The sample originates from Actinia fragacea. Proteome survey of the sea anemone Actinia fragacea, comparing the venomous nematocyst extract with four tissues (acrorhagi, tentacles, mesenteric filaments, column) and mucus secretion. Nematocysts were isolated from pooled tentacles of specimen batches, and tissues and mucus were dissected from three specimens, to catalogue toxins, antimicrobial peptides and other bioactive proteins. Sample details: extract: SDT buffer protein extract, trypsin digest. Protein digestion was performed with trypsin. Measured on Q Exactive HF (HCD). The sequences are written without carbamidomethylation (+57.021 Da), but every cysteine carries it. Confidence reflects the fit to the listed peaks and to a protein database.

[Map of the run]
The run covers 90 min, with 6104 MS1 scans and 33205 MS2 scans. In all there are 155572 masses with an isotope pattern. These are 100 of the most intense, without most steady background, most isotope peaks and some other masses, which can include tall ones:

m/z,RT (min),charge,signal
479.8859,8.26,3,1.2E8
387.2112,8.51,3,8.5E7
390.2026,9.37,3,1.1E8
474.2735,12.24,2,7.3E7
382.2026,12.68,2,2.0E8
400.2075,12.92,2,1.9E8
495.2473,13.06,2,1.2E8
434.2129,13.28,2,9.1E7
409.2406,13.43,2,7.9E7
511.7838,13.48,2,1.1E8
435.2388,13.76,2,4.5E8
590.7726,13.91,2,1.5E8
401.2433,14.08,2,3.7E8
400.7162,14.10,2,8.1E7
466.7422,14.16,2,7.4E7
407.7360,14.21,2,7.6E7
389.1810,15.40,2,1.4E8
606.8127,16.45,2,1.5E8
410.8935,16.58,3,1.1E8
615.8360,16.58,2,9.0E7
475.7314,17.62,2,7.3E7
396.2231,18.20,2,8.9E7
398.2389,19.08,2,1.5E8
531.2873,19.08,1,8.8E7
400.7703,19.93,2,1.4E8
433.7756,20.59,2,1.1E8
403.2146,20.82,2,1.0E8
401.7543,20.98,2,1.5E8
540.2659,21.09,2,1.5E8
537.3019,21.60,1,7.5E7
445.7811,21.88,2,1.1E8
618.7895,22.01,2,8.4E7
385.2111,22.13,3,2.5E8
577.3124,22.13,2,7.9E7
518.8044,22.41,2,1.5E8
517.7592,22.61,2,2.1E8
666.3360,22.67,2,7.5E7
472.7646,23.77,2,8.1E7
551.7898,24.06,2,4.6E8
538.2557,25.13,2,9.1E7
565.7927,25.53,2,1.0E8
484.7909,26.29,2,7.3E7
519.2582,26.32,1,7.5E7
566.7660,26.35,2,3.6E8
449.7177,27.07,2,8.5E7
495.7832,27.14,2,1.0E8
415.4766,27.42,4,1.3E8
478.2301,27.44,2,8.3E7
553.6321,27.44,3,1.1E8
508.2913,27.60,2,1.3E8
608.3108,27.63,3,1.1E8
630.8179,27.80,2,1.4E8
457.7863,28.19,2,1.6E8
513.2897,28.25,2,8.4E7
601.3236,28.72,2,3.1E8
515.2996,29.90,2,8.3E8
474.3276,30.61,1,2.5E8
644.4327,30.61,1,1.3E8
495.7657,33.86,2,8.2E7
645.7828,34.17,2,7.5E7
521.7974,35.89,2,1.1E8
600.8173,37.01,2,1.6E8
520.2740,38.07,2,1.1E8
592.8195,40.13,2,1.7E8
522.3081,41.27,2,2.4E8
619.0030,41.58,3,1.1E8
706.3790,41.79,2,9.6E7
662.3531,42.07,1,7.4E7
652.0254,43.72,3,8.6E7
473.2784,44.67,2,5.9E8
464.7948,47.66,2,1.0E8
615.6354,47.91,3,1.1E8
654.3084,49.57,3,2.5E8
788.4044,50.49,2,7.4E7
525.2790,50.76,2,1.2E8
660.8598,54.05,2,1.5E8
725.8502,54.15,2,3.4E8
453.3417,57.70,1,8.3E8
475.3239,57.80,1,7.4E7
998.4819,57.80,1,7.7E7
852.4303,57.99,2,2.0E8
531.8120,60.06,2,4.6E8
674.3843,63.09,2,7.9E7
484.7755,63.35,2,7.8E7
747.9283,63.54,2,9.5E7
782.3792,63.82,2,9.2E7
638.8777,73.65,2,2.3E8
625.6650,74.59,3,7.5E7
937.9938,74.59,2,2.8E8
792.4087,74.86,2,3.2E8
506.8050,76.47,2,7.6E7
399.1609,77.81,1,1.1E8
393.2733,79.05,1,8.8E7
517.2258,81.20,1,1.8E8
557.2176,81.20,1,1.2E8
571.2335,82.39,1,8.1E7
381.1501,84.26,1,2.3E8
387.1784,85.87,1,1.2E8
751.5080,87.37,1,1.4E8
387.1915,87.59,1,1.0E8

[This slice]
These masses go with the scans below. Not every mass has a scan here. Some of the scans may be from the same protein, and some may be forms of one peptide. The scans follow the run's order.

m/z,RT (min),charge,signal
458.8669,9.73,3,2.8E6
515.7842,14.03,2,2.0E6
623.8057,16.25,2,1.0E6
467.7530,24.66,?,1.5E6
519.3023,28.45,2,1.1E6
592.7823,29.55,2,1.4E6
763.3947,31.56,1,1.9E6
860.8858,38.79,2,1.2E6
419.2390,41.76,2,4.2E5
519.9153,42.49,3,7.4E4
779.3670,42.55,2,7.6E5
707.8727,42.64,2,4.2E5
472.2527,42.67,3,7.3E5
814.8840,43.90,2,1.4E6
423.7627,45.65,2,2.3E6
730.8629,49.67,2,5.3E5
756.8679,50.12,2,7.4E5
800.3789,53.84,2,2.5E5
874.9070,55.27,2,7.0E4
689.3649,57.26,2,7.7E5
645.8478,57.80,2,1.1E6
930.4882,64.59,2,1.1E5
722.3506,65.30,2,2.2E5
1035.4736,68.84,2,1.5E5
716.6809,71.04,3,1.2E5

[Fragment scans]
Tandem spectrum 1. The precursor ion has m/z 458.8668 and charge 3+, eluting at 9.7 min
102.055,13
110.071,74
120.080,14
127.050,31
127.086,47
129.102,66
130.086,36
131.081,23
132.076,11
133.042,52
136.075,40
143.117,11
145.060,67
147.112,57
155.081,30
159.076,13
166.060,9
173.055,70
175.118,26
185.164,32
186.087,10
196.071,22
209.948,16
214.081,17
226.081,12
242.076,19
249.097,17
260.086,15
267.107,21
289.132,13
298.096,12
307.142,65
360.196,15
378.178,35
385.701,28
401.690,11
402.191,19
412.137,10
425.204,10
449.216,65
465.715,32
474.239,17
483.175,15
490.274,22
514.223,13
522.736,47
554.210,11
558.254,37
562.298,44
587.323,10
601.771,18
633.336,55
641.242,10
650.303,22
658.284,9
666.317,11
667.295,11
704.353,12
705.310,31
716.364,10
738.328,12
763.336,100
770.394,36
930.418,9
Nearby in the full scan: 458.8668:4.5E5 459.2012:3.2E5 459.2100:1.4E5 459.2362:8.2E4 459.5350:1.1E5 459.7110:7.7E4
Assignments:
ion	m/z
y1 +K	147.112
y2 +C	307.142
y3 +A	378.178
y4 +A	449.216
y5 +I	562.298
y6 +A	633.336
y7 +H	770.394
y7²⁺	385.701
y8 +C	930.418
y8²⁺	465.715
y9²⁺ +N	522.736
y10²⁺ +A	558.254
y11²⁺ +S	601.771
b2 +DG	173.055
b3 +S	260.086
y1-H2O	129.102
y1-NH3	130.086
y2-H2O	289.132
y9-NH3²⁺	514.223
b3-H2O	242.076
a2	145.060
internal SA-CO	131.081
internal SA	159.076
internal AN	186.087
internal CH	298.096
internal NCH	412.137
internal ANCH	483.175
Imm-H	110.071
Imm-C(cam)	133.042
Assignment: DGSANCHAIAACK
Probability: 99%

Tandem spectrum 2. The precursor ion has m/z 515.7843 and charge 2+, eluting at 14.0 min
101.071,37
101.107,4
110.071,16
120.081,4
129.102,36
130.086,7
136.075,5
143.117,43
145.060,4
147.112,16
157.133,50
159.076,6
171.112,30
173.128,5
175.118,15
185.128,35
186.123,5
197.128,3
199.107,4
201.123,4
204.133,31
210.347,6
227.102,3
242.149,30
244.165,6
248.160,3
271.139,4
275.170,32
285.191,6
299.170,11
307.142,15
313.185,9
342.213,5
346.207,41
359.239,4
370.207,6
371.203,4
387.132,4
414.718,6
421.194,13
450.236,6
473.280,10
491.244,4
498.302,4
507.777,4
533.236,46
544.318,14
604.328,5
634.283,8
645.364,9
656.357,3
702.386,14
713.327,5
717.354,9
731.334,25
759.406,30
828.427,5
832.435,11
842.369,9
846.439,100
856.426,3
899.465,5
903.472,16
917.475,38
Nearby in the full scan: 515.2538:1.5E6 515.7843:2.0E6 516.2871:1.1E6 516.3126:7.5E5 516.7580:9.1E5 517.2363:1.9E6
Assignments:
ion	m/z
y1 +R	175.118
y3 +AI	359.239
y4 +N	473.280
y5 +A	544.318
y6 +T	645.364
y7 +G	702.386
y8 +G	759.406
y9 +S	846.439
y10 +A	917.475
b2 +IA	185.128
y3-NH3	342.213
y8-H2O²⁺	371.203
y9-H2O	828.427
y9-H2O²⁺	414.718
y10-H2O	899.465
y10-H2O²⁺	450.236
a2	157.133
a3	244.165
internal NAI	299.170
internal ANAI	370.207
Assignment: IASGGTANAIR
Probability: 99%

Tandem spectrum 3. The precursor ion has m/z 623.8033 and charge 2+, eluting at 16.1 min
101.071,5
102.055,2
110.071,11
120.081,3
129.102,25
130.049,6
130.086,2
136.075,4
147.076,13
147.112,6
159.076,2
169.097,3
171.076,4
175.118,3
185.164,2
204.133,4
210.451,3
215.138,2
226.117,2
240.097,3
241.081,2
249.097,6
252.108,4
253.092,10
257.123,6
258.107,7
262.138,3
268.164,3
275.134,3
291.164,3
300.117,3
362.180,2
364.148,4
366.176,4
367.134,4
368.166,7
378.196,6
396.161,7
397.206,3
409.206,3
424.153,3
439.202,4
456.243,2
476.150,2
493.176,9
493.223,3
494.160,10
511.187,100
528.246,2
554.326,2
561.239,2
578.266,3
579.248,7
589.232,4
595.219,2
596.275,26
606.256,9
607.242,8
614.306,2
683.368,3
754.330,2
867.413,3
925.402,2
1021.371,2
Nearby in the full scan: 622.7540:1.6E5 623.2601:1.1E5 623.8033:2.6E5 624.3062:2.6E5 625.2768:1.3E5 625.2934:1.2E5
Assignments:
ion	m/z
y1 +Q	147.076
y2 +Q	275.134
b2 +AS	159.076
b6	554.326
b7 +E	683.368
y1-NH3	130.049
y2-H2O	257.123
y2-NH3	258.107
Imm-Q	101.071
Imm-E	102.055
Assignment: ASKPAVEMGTQQ
Probability: 75%

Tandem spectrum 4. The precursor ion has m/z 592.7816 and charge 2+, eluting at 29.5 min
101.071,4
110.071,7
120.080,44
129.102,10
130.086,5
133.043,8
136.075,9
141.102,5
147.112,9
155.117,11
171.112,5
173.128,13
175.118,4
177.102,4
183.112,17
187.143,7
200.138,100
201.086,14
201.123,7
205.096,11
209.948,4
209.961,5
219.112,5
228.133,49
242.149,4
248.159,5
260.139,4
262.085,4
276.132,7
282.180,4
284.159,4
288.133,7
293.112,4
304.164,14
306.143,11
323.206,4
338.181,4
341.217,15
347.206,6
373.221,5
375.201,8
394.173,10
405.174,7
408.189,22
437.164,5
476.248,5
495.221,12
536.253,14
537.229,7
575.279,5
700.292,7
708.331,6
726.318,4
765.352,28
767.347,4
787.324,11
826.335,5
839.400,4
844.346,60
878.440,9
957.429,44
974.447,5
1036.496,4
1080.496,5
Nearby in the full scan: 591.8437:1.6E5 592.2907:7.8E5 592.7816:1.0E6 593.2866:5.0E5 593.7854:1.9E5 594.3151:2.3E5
Assignments:
ion	m/z
y1 +K	147.112
y2 +T	248.159
y3 +C	408.189
y4 +E	537.229
y5 +Y	700.292
y6 +S	787.324
y7 +G	844.346
y8 +I	957.429
b2 +NL	228.133
b3 +I	341.217
y1-H2O	129.102
y1-NH3	130.086
y7-H2O	826.335
b3-H2O	323.206
a2	200.138
internal IG	171.112
internal CT	262.085
internal YE	293.112
internal GSYE	437.164
Imm-C(cam)	133.043
Imm-Y	136.075
Assignment: NLIGSYECTK
Probability: 99%

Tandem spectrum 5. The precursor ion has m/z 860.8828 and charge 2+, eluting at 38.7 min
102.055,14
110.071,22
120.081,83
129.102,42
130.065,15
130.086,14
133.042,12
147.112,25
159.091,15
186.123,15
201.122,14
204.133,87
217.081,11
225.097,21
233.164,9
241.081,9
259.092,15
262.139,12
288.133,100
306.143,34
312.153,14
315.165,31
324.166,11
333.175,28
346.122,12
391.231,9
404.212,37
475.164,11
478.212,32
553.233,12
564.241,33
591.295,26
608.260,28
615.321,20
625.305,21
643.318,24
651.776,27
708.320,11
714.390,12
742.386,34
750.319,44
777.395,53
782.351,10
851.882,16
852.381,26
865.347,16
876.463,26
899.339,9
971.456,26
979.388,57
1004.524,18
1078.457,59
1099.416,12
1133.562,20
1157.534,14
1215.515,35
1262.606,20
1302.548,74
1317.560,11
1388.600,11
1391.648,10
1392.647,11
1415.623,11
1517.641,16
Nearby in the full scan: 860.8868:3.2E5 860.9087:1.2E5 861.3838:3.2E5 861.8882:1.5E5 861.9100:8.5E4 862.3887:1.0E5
Assignments:
ion	m/z
y1 +K	147.112
y2 +G	204.133
y3 +E	333.175
y4 +A	404.212
y5 +C	564.241
y6 +W	750.319
y7 +D	865.347
y8 +N	979.388
y9 +V	1078.457
y10 +H	1215.515
y10²⁺	608.260
y11 +S	1302.548
y11²⁺	651.776
y12 +I	1415.623
y12²⁺	708.320
b3 +GTF	306.143
b6 +ISH	643.318
b7 +V	742.386
b9 +ND	971.456
b10 +W	1157.534
b11 +C	1317.560
b12 +A	1388.600
b13 +E	1517.641
y1-H2O	129.102
y1-NH3	130.086
y2-H2O	186.123
y3-H2O	315.165
b3-H2O	288.133
b6-H2O	625.305
a6	615.321
a7	714.390
prec-H2O²⁺	851.882
prec-NH3²⁺	852.381
internal IS	201.122
internal SH	225.097
internal SHV	324.166
Imm-E	102.055
Imm-H	110.071
Imm-F	120.081
Imm-C(cam)	133.042
Imm-W	159.091
Assignment: GTFISHVNDWCAEGK
Probability: 90%

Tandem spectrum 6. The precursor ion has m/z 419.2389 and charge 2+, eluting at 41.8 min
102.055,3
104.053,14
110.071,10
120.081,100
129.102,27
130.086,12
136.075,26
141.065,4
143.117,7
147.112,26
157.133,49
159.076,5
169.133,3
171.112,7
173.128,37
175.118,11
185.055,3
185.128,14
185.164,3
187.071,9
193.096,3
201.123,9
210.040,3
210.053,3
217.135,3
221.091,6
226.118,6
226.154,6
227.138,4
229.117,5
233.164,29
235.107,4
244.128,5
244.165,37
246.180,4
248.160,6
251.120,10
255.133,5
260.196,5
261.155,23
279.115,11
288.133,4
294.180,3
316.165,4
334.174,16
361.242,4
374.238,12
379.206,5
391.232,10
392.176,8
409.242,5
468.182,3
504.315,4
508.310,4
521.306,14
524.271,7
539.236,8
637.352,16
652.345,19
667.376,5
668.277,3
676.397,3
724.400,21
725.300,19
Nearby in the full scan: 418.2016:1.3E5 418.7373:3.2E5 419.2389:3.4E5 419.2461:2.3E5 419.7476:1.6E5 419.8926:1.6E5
Assignments: -
Assignment: no confident match

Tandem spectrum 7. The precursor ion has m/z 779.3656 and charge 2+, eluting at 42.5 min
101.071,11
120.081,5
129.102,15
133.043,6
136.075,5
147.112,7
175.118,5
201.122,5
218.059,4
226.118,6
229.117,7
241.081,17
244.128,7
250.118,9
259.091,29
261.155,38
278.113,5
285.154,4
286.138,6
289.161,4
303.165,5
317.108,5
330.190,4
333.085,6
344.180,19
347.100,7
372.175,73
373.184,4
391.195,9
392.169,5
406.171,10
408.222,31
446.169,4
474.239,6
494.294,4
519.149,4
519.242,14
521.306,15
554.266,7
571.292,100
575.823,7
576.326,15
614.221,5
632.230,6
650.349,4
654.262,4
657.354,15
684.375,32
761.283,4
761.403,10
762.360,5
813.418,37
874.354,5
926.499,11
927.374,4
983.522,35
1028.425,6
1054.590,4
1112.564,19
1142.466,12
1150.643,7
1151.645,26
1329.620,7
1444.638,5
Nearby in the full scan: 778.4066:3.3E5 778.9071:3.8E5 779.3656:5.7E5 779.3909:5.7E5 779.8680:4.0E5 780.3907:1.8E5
Assignments:
ion	m/z
y1 +R	175.118
y2 +N	289.161
y4 +GQ	474.239
y5 +P	571.292
y6 +L	684.375
y7 +E	813.418
y8 +L	926.499
y9 +G	983.522
y10 +E	1112.564
y12 +GC	1329.620
y13 +D	1444.638
b2 +ID	229.117
b3 +G	286.138
b4 +C	446.169
b6 +EG	632.230
b8 +LE	874.354
y5-NH3	554.266
b6-H2O	614.221
a2	201.122
internal DGC	333.085
internal GCE	347.100
Imm-Q	101.071
Imm-C(cam)	133.043
Assignment: IDGCEGLELPGQNR
Probability: 99%

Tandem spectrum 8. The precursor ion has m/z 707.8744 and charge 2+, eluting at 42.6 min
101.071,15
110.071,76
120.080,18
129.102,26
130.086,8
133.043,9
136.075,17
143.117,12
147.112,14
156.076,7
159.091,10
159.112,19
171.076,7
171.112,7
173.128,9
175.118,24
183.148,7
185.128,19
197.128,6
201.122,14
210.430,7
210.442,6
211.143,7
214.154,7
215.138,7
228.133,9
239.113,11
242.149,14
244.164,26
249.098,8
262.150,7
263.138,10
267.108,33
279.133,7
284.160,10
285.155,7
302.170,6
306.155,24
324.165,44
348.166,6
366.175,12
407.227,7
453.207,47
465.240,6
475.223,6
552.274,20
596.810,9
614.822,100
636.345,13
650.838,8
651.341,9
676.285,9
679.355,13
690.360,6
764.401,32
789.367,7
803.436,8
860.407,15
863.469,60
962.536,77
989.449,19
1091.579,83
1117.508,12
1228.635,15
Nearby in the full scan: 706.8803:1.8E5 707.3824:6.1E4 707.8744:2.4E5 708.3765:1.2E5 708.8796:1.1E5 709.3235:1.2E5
Assignments:
ion	m/z
y1 +R	175.118
y2 +S	262.150
y5 +NFL	636.345
y6 +Q	764.401
y7 +V	863.469
y8 +V	962.536
y9 +E	1091.579
y10 +H	1228.635
y10²⁺	614.822
b3 +SVH	324.165
b4 +E	453.207
b5 +V	552.274
b6 +V	651.341
b3-H2O	306.155
a2	159.112
internal LS-CO	173.128
internal LS	201.122
internal VQ	228.133
internal HE-CO	239.113
internal HE-H2O	249.098
internal HE	267.108
internal VHE-H2O	348.166
internal VHE	366.175
internal VHEV	465.240
Imm-Q	101.071
Imm-H	110.071
Imm-F	120.080
Assignment: SVHEVVQNFLSR
Probability: 99%

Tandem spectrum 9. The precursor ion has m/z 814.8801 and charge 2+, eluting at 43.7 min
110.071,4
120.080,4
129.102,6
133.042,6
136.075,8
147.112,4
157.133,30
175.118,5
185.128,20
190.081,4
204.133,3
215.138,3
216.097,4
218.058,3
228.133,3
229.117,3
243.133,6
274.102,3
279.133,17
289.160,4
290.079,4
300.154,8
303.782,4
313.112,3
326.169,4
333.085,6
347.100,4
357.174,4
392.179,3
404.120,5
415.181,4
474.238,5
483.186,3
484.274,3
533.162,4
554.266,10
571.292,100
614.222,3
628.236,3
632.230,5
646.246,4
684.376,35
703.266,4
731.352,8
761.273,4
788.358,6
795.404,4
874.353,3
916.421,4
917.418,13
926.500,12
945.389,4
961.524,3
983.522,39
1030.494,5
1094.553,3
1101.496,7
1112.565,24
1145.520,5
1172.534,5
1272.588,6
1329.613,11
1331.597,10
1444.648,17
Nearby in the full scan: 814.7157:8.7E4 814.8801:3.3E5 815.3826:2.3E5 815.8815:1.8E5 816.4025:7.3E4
Relative to scan 7, the neutral mass is about 71.03 Da heavier. The peaks in common include that scan's y4, y5, y6, y8, y9, y10, y12 and y13. Moved by the same mass: that scan's b2 to 300.154 (b3 here), b3 to 357.174 (b4 here), b6 to 703.266 (b7 here), b8 to 945.389 (b9 here).
Assignments:
ion	m/z
y1 +R	175.118
y2 +N	289.160
y4 +GQ	474.238
y5 +P	571.292
y6 +L	684.376
y8 +LE	926.500
y9 +G	983.522
y10 +E	1112.565
y11 +C	1272.588
y12 +G	1329.613
y13 +D	1444.648
b2 +AI	185.128
b3 +D	300.154
b4 +G	357.174
b6 +CE	646.246
b7 +G	703.266
b9 +LE	945.389
y5-NH3	554.266
y7-H2O	795.404
y10-H2O	1094.553
b6-H2O	628.236
a2	157.133
internal LE-CO	215.138
internal GC	218.058
internal ID	229.117
internal LE	243.133
internal CE	290.079
internal DGC	333.085
internal GCE	347.100
internal GCEG	404.120
Imm-C(cam)	133.042
Assignment: AIDGCEGLELPGQNR
Probability: 90%

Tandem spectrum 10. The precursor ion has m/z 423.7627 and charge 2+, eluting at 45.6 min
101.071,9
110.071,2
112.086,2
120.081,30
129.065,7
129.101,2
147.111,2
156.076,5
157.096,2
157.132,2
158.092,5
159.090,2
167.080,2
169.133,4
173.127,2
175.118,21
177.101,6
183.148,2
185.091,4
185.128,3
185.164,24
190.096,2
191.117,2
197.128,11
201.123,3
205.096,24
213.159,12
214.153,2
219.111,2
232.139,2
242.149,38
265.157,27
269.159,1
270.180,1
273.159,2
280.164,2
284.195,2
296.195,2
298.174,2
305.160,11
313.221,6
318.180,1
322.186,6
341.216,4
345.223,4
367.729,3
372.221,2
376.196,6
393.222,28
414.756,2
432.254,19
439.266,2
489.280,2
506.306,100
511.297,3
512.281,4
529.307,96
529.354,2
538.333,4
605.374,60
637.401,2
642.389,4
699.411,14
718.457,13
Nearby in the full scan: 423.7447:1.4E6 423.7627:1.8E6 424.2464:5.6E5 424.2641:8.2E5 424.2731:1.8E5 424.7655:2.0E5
Assignments:
ion	m/z
y1 +R	175.118
y2 +G	232.139
y3 +I	345.223
y5 +LF	605.374
y6 +I	718.457
b2 +GA	129.065
b3 +I	242.149
y1-NH3	158.092
a2	101.071
a3	214.153
prec-H2O²⁺	414.756
internal FIG	318.180
Imm-R-NH3	112.086
Imm-F	120.081
Assignment: GAILFIGR
Probability: 95%

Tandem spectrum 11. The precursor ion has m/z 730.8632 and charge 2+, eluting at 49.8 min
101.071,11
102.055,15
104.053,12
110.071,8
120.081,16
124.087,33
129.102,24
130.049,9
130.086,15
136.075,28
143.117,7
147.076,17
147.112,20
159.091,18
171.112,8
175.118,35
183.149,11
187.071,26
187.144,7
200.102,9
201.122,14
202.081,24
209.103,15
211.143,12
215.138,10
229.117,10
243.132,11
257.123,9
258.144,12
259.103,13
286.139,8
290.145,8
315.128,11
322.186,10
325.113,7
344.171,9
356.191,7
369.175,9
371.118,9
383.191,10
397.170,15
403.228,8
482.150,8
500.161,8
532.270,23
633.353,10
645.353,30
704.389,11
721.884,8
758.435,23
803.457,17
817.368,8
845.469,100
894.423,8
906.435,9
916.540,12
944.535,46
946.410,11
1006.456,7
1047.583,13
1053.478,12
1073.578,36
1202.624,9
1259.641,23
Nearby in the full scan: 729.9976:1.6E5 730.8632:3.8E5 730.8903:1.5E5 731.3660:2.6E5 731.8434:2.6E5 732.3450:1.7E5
Assignments:
ion	m/z
y1 +R	175.118
y2 +D	290.145
y3 +I	403.228
y4 +E	532.270
y5 +L	645.353
y6 +L	758.435
y7 +S	845.469
y8 +V	944.535
y9 +E	1073.578
y10 +E	1202.624
y11 +G	1259.641
b2 +SN	202.081
b3 +G	259.103
b4-NH3	371.118
b5-NH3	500.161
Imm-E	102.055
Assignment: SNGEEVSLLEIDR
Probability: 99%

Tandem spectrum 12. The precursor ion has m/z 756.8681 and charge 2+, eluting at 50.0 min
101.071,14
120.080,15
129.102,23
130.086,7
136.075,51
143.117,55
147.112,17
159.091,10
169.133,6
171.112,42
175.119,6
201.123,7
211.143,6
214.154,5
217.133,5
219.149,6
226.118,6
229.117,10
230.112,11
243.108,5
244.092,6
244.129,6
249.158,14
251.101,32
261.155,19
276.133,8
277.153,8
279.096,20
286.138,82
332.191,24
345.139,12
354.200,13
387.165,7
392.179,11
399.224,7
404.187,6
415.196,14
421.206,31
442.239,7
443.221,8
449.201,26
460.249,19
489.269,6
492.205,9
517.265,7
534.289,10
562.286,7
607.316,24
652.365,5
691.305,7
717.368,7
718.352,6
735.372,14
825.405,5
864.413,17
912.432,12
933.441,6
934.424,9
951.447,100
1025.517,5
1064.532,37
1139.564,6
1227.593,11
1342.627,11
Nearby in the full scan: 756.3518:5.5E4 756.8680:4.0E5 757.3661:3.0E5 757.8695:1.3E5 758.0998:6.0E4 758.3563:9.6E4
Assignments:
ion	m/z
y1 +K	147.112
y2 +N	261.155
y3 +A	332.191
y4 +Q	460.249
y5 +F	607.316
y6 +Q	735.372
y7 +E	864.413
y8 +S	951.447
y9 +L	1064.532
y10 +Y	1227.593
y11 +D	1342.627
b2 +GL	171.112
b3 +D	286.138
b4 +Y	449.201
b5 +L	562.286
y1-H2O	129.102
y1-NH3	130.086
y2-NH3	244.129
y4-H2O	442.239
y4-NH3	443.221
y6-NH3	718.352
y8-H2O	933.441
y8-NH3	934.424
a2	143.117
a4	421.206
a5	534.289
internal LS	201.123
internal LD	229.117
internal YL-CO	249.158
internal DY-CO	251.101
internal QF	276.133
internal YL	277.153
internal DY	279.096
internal SEQ	345.139
internal LDY	392.179
internal SEQF	492.205
Imm-Q	101.071
Imm-F	120.080
Imm-Y	136.075
Assignment: GLDYLSEQFQANK
Probability: 99%

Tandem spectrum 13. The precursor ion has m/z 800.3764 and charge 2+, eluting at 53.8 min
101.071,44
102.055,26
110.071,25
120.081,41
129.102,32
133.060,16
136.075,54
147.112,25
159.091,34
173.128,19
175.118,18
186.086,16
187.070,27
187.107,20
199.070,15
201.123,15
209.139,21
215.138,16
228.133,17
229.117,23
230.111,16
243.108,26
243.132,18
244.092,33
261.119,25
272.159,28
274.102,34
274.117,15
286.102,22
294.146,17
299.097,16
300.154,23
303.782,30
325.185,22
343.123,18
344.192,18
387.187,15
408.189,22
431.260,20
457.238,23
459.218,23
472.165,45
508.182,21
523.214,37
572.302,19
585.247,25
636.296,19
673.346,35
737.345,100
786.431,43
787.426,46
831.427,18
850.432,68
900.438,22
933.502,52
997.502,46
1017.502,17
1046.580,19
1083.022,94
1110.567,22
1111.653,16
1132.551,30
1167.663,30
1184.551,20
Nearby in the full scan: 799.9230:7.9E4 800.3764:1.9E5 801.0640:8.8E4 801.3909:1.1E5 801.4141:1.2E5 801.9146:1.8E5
Assignments:
ion	m/z
y1 +K	147.112
y2 +M[Oxidation]	294.146
y3 +N	408.189
y4 +D	523.214
y5 +L	636.296
y6 +T	737.345
y7 +I	850.432
y8 +F	997.502
y9 +L	1110.567
y1-H2O	129.102
y3-CH4SO	344.192
y4-CH4SO	459.218
y5-CH4SO	572.302
y6-CH4SO	673.346
y7-CH4SO	786.431
y8-CH4SO	933.502
y9-CH4SO	1046.580
b2-H2O	199.070
b3-H2O	286.102
b4-H2O	343.123
b5-H2O	472.165
b6-H2O	585.247
a1	102.055
internal SGE	274.102
internal GEL	300.154
internal SGEL	387.187
Imm-F	120.081
Assignment: ESSGELFITLDNM[Oxidation]K
Probability: 99%

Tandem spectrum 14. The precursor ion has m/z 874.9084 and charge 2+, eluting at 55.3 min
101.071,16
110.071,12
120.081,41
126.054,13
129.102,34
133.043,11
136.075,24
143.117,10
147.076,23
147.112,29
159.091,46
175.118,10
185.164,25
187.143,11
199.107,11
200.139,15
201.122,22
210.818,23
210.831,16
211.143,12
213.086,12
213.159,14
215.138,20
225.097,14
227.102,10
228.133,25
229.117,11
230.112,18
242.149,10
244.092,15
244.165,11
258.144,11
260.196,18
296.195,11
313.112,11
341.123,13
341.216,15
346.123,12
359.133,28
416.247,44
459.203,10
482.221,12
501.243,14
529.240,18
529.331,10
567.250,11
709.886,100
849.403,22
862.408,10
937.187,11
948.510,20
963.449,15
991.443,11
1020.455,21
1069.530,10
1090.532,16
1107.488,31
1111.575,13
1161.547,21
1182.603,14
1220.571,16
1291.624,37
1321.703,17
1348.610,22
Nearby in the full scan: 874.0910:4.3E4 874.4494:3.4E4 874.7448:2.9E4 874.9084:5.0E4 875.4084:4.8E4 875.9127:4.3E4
Assignments:
ion	m/z
y1 +K	147.112
y4 +PTA	416.247
y5 +L	529.331
y9	1020.455
y10 +S	1107.488
y11 +L	1220.571
y12 +A	1291.624
b3 +GDW	359.133
b5 +VA	529.240
y1-H2O	129.102
y2-H2O	200.139
y2-NH3	201.122
b3-H2O	341.123
a5	501.243
Imm-C(cam)	133.043
Imm-W	159.091
Assignment: GDWVALSDTCDLPTAK
Probability: 99%

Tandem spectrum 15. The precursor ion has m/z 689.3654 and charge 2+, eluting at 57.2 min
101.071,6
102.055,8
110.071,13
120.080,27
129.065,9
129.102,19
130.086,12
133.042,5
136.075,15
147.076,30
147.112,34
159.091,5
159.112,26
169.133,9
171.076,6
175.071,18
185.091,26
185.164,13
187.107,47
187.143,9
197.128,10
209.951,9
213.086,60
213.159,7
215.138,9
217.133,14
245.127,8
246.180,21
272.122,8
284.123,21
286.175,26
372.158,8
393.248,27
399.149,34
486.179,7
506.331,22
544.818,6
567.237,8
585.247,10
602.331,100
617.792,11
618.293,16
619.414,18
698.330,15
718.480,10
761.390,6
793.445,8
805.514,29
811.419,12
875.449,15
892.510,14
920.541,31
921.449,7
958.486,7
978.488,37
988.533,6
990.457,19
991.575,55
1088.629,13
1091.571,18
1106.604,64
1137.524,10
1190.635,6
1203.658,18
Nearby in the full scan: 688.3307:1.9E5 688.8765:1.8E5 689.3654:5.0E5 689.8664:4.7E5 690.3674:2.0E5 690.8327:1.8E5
Assignments:
ion	m/z
y1 +K	147.112
y2 +V	246.180
y3 +F	393.248
y4 +L	506.331
y5 +I	619.414
y6 +V	718.480
y7 +S	805.514
y8 +D	920.541
y9 +A	991.575
y10 +D	1106.604
y11 +P	1203.658
y11²⁺	602.331
b2 +SS	175.071
b3 +P	272.122
y1-H2O	129.102
y1-NH3	130.086
a2	147.076
internal SV-CO	159.112
internal SP	185.091
internal VI-CO	185.164
internal SV	187.107
internal PD	213.086
internal VI	213.159
internal PDA	284.123
internal PDAD	399.149
internal PDADS	486.179
internal PDADSV	585.247
Imm-F	120.080
Assignment: SSPDADSVILFVK
Probability: 99%

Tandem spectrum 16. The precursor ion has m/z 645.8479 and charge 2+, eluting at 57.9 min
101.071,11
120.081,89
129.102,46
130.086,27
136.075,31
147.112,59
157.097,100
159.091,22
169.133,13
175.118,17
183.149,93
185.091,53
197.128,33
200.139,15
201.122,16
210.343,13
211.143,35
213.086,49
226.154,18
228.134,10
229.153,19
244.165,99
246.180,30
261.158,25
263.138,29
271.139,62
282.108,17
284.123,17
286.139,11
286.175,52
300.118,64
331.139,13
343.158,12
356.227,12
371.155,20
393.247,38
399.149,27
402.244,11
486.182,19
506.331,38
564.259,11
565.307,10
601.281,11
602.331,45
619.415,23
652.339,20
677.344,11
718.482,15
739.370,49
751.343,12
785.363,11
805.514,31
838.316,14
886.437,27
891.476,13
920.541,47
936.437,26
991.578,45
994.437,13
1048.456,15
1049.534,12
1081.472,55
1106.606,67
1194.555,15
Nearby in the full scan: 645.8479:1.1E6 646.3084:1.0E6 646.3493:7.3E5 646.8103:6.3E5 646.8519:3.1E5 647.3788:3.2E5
Against scan 15, the neutral mass is about 87.04 Da lighter. The peaks in common include that scan's y4, y5, y6, y7, y8, y9, y10 and y11²⁺. Moved by the same mass: that scan's b3 to 185.091 (b2 here).
Assignments:
ion	m/z
y1 +K	147.112
y2 +V	246.180
y3 +F	393.247
y4 +L	506.331
y5 +I	619.415
y6 +V	718.482
y7 +S	805.514
y8 +D	920.541
y9 +A	991.578
y10 +D	1106.606
y11²⁺ +P	602.331
b2 +SP	185.091
b3 +D	300.118
b4 +A	371.155
b5 +D	486.182
b8 +SVI	785.363
y1-H2O	129.102
y1-NH3	130.086
y2-NH3	229.153
b3-H2O	282.108
a2	157.097
a4	343.158
internal PD	213.086
internal LF	261.158
internal PDA	284.123
internal PDAD	399.149
Imm-F	120.081
Assignment: SPDADSVILFVK
Probability: 99%

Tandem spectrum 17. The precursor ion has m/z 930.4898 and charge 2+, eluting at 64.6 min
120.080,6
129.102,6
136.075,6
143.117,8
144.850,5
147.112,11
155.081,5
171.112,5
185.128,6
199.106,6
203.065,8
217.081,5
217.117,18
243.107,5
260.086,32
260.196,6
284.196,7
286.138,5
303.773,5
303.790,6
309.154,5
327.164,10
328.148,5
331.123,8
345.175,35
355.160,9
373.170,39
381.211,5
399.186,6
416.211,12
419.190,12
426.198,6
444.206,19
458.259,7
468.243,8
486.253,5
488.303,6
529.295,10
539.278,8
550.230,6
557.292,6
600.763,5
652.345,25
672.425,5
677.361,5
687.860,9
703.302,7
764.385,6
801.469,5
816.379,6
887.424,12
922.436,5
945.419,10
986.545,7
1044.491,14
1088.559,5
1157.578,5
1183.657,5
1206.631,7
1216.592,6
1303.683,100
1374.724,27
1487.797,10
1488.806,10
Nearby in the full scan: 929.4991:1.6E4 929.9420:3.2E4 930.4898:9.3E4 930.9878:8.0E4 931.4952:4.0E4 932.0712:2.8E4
Assignments:
ion	m/z
y1 +K	147.112
y2 +L	260.196
y4 +EV	488.303
y6 +AL	672.425
y7 +E	801.469
y9 +NA	986.545
y11 +GY	1206.631
y12 +P	1303.683
y12²⁺	652.345
y13 +A	1374.724
y13²⁺	687.860
y14 +I	1487.797
b2 +SD	203.065
b3 +G	260.086
b4 +I	373.170
b5 +I	486.253
b6 +A	557.292
y1-H2O	129.102
b4-H2O	355.160
b5-H2O	468.243
b6-H2O	539.278
a4	345.175
a5	458.259
a6	529.295
internal GI-CO	143.117
internal PG	155.081
internal GI	171.112
internal IA	185.128
internal GII	284.196
internal DGI	286.138
Imm-Y	136.075
y14 isotope	1488.806
Assignment: SDGIIAPGYNAEALEVLK
Probability: 99%

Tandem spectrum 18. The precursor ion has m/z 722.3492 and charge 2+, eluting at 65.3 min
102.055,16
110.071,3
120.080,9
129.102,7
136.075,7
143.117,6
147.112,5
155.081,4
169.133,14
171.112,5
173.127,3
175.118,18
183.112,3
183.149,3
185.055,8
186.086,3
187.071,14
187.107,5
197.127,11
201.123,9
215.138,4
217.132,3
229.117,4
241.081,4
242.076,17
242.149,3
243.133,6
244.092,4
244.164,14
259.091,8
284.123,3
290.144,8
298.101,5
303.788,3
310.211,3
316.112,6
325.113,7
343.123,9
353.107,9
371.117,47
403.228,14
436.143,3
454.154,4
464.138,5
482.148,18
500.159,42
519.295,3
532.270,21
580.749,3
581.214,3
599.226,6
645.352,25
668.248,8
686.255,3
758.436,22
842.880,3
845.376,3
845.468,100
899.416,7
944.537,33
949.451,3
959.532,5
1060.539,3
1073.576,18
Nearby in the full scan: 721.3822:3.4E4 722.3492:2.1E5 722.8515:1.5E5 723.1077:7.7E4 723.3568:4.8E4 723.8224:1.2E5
Relative to scan 11, this peptide measures about 17.03 Da lighter. Recurring here: that scan's y2, y3, y4, y5, y6, y7, y8 and y9. Moved by the same mass: that scan's b2 to 185.055, b3 to 242.076.
Assignments:
ion	m/z
y1 +R	175.118
y2 +D	290.144
y3 +I	403.228
y4 +E	532.270
y5 +L	645.352
y6 +L	758.436
y7 +S	845.468
y8 +V	944.537
y9 +E	1073.576
b2 +SN[Ammonia-loss]	185.055
b3 +G	242.076
b4 +E	371.117
b5 +E	500.159
b6 +V	599.226
b7 +S	686.255
b4-H2O	353.107
b5-H2O	482.148
b6-H2O	581.214
b7-H2O	668.248
a4	343.123
internal SL-CO	173.127
internal SL-H2O	183.112
internal GE	187.071
internal VS	187.107
internal SL	201.123
internal LE-CO	215.138
internal EV	229.117
internal EE-H2O	241.081
internal LE	243.133
internal EE	259.091
internal GEE-H2O	298.101
internal GEE	316.112
Imm-E	102.055
Assignment: SN[Ammonia-loss]GEEVSLLEIDR
Probability: 75%

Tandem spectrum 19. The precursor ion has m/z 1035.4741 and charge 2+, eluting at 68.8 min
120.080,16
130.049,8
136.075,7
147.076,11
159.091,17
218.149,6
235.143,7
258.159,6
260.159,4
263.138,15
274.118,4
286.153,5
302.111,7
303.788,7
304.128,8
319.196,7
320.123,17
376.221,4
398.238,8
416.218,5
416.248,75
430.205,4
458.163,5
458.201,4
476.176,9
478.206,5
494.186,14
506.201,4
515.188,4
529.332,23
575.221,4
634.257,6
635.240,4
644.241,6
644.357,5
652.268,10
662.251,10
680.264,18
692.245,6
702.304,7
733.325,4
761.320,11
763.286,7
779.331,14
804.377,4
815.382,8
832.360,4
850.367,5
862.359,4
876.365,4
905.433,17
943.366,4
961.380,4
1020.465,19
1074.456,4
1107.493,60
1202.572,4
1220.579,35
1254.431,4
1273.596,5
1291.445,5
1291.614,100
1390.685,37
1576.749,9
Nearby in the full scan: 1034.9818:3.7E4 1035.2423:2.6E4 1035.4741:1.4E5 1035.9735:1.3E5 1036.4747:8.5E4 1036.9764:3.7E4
Compared with scan 14, this peptide measures about 321.13 Da heavier. Shared peaks include scan 14's y4, y5, y9, y10, y11 and y12. Shifted by that mass: scan 14's b3 to 680.264 (b6 here), b5 to 850.367 (b8 here).
Assignments:
ion	m/z
y2 +AK	218.149
y3 +T	319.196
y4 +P	416.248
y5 +L	529.332
y6 +D	644.357
y8 +TC	905.433
y9 +D	1020.465
y10 +S	1107.493
y11 +L	1220.579
y12 +A	1291.614
y13 +V	1390.685
y14 +W	1576.749
b5	494.186
b6 +W	680.264
b7 +V	779.331
b8 +A	850.367
y4-H2O	398.238
y11-H2O	1202.572
y12-H2O	1273.596
b3-H2O	304.128
b5-H2O	476.176
b6-H2O	662.251
b7-H2O	761.320
b8-H2O	832.360
a2	147.076
a6	652.268
internal WV-CO	258.159
internal DW-CO	274.118
internal WV	286.153
internal DW	302.111
internal FGD	320.123
internal GDWV	458.201
internal FGDW	506.201
Imm-F	120.080
Imm-W	159.091
Assignment: SSFGDWVALSDTCDLPTAK
Probability: 99%

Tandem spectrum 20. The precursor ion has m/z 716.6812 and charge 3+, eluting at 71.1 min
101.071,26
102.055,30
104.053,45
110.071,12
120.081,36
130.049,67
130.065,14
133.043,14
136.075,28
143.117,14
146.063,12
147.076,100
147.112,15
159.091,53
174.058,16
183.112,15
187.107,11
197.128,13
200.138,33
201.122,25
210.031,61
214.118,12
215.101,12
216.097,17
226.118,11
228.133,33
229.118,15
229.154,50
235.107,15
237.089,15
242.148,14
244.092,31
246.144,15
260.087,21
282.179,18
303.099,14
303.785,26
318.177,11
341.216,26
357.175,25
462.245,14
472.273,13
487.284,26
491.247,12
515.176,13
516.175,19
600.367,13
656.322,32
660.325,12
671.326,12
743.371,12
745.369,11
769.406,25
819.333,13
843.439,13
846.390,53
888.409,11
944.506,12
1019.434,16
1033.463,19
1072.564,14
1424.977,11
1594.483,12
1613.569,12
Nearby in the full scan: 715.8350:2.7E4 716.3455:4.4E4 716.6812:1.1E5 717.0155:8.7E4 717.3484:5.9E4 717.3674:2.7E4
Assignments: -
Assignment: not identified

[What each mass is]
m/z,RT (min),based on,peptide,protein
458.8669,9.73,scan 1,DGSANCHAIAACK,Latent-transforming growth factor beta-binding protein 3-like (A0A6P8HT18)
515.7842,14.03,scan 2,IASGGTANAIR,Bifunctional purine biosynthesis protein ATIC (A0A6P8ITK9)
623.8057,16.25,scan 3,ASKPAVEMGTQQ (uncertain),"Translocon-associated protein subunit alpha (A0A6P8IVP0), if the peptide is right"
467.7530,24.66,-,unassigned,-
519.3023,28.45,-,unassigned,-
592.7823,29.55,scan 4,NLIGSYECTK,Latent-transforming growth factor beta-binding protein 3-like (A0A6P8HT18)
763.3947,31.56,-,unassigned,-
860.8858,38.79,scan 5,GTFISHVNDWCAEGK,Uncharacterized protein LOC116308215 (A0A6P8J463)
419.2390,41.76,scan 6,unassigned,-
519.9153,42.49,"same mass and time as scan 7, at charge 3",IDGCEGLELPGQNR,Uncharacterized protein LOC116308215 (A0A6P8J463)
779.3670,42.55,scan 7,IDGCEGLELPGQNR,Uncharacterized protein LOC116308215 (A0A6P8J463)
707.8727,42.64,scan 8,SVHEVVQNFLSR,Uncharacterized protein LOC116288165 isoform X1 (A0A6P8HDY0)
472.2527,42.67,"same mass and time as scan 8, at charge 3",SVHEVVQNFLSR,Uncharacterized protein LOC116288165 isoform X1 (A0A6P8HDY0)
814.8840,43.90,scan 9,AIDGCEGLELPGQNR,Uncharacterized protein LOC116308215 (A0A6P8J463)
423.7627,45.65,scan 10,GAILFIGR,Leukocyte elastase inhibitor-like (A0A6P8HXD8)
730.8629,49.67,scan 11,SNGEEVSLLEIDR,Uncharacterized protein LOC116308215 (A0A6P8J463)
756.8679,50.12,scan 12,GLDYLSEQFQANK,Uncharacterized protein LOC116288165 isoform X1 (A0A6P8HDY0)
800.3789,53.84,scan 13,ESSGELFITLDNM[Oxidation]K,Uncharacterized protein LOC116308215 (A0A6P8J463)
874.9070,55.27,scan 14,GDWVALSDTCDLPTAK,Bifunctional purine biosynthesis protein ATIC (A0A6P8ITK9)
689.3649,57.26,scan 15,SSPDADSVILFVK,Translocon-associated protein subunit alpha (A0A6P8IVP0)
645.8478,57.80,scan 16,SPDADSVILFVK,Translocon-associated protein subunit alpha (A0A6P8IVP0)
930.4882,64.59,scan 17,SDGIIAPGYNAEALEVLK,Bifunctional purine biosynthesis protein ATIC (A0A6P8ITK9)
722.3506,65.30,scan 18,SN[Ammonia-loss]GEEVSLLEIDR (uncertain),"Uncharacterized protein LOC116308215 (A0A6P8J463), if the peptide is right"
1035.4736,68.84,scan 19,SSFGDWVALSDTCDLPTAK,Bifunctional purine biosynthesis protein ATIC (A0A6P8ITK9)
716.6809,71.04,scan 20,unassigned,-

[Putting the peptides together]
- Scans 1 and 4: 2 peptides of Latent-transforming growth factor beta-binding protein 3-like (LOC116295760, A0A6P8HT18, Actinia tenebrosa). These scans cover residues 97-109 and 153-162 of its 175 residues.
- Scans 2, 14, 17 and 19: 4 peptides of Bifunctional purine biosynthesis protein ATIC (LOC116304669, A0A6P8ITK9, Actinia tenebrosa). These scans cover residues 36-46, 317-335 and 342-359 of its 597 residues.
- Scans 5, 7, 9, 11 and 13: 5 peptides of Uncharacterized protein LOC116308215 (LOC116308215, A0A6P8J463, Actinia tenebrosa). These scans cover residues 107-121, 211-223, 404-418 and 444-457 of its 579 residues. Scan 18 may belong here too.
- Scans 8 and 12: 2 peptides of Uncharacterized protein LOC116288165 isoform X1 (LOC116288165, A0A6P8HDY0, Actinia tenebrosa). These scans cover residues 54-65 and 67-79 of its 266 residues.
- Scans 15 and 16: 2 peptides of Translocon-associated protein subunit alpha (LOC116305411, A0A6P8IVP0, Actinia tenebrosa). These scans cover residues 99-111 of its 309 residues. Scan 3 may belong here too.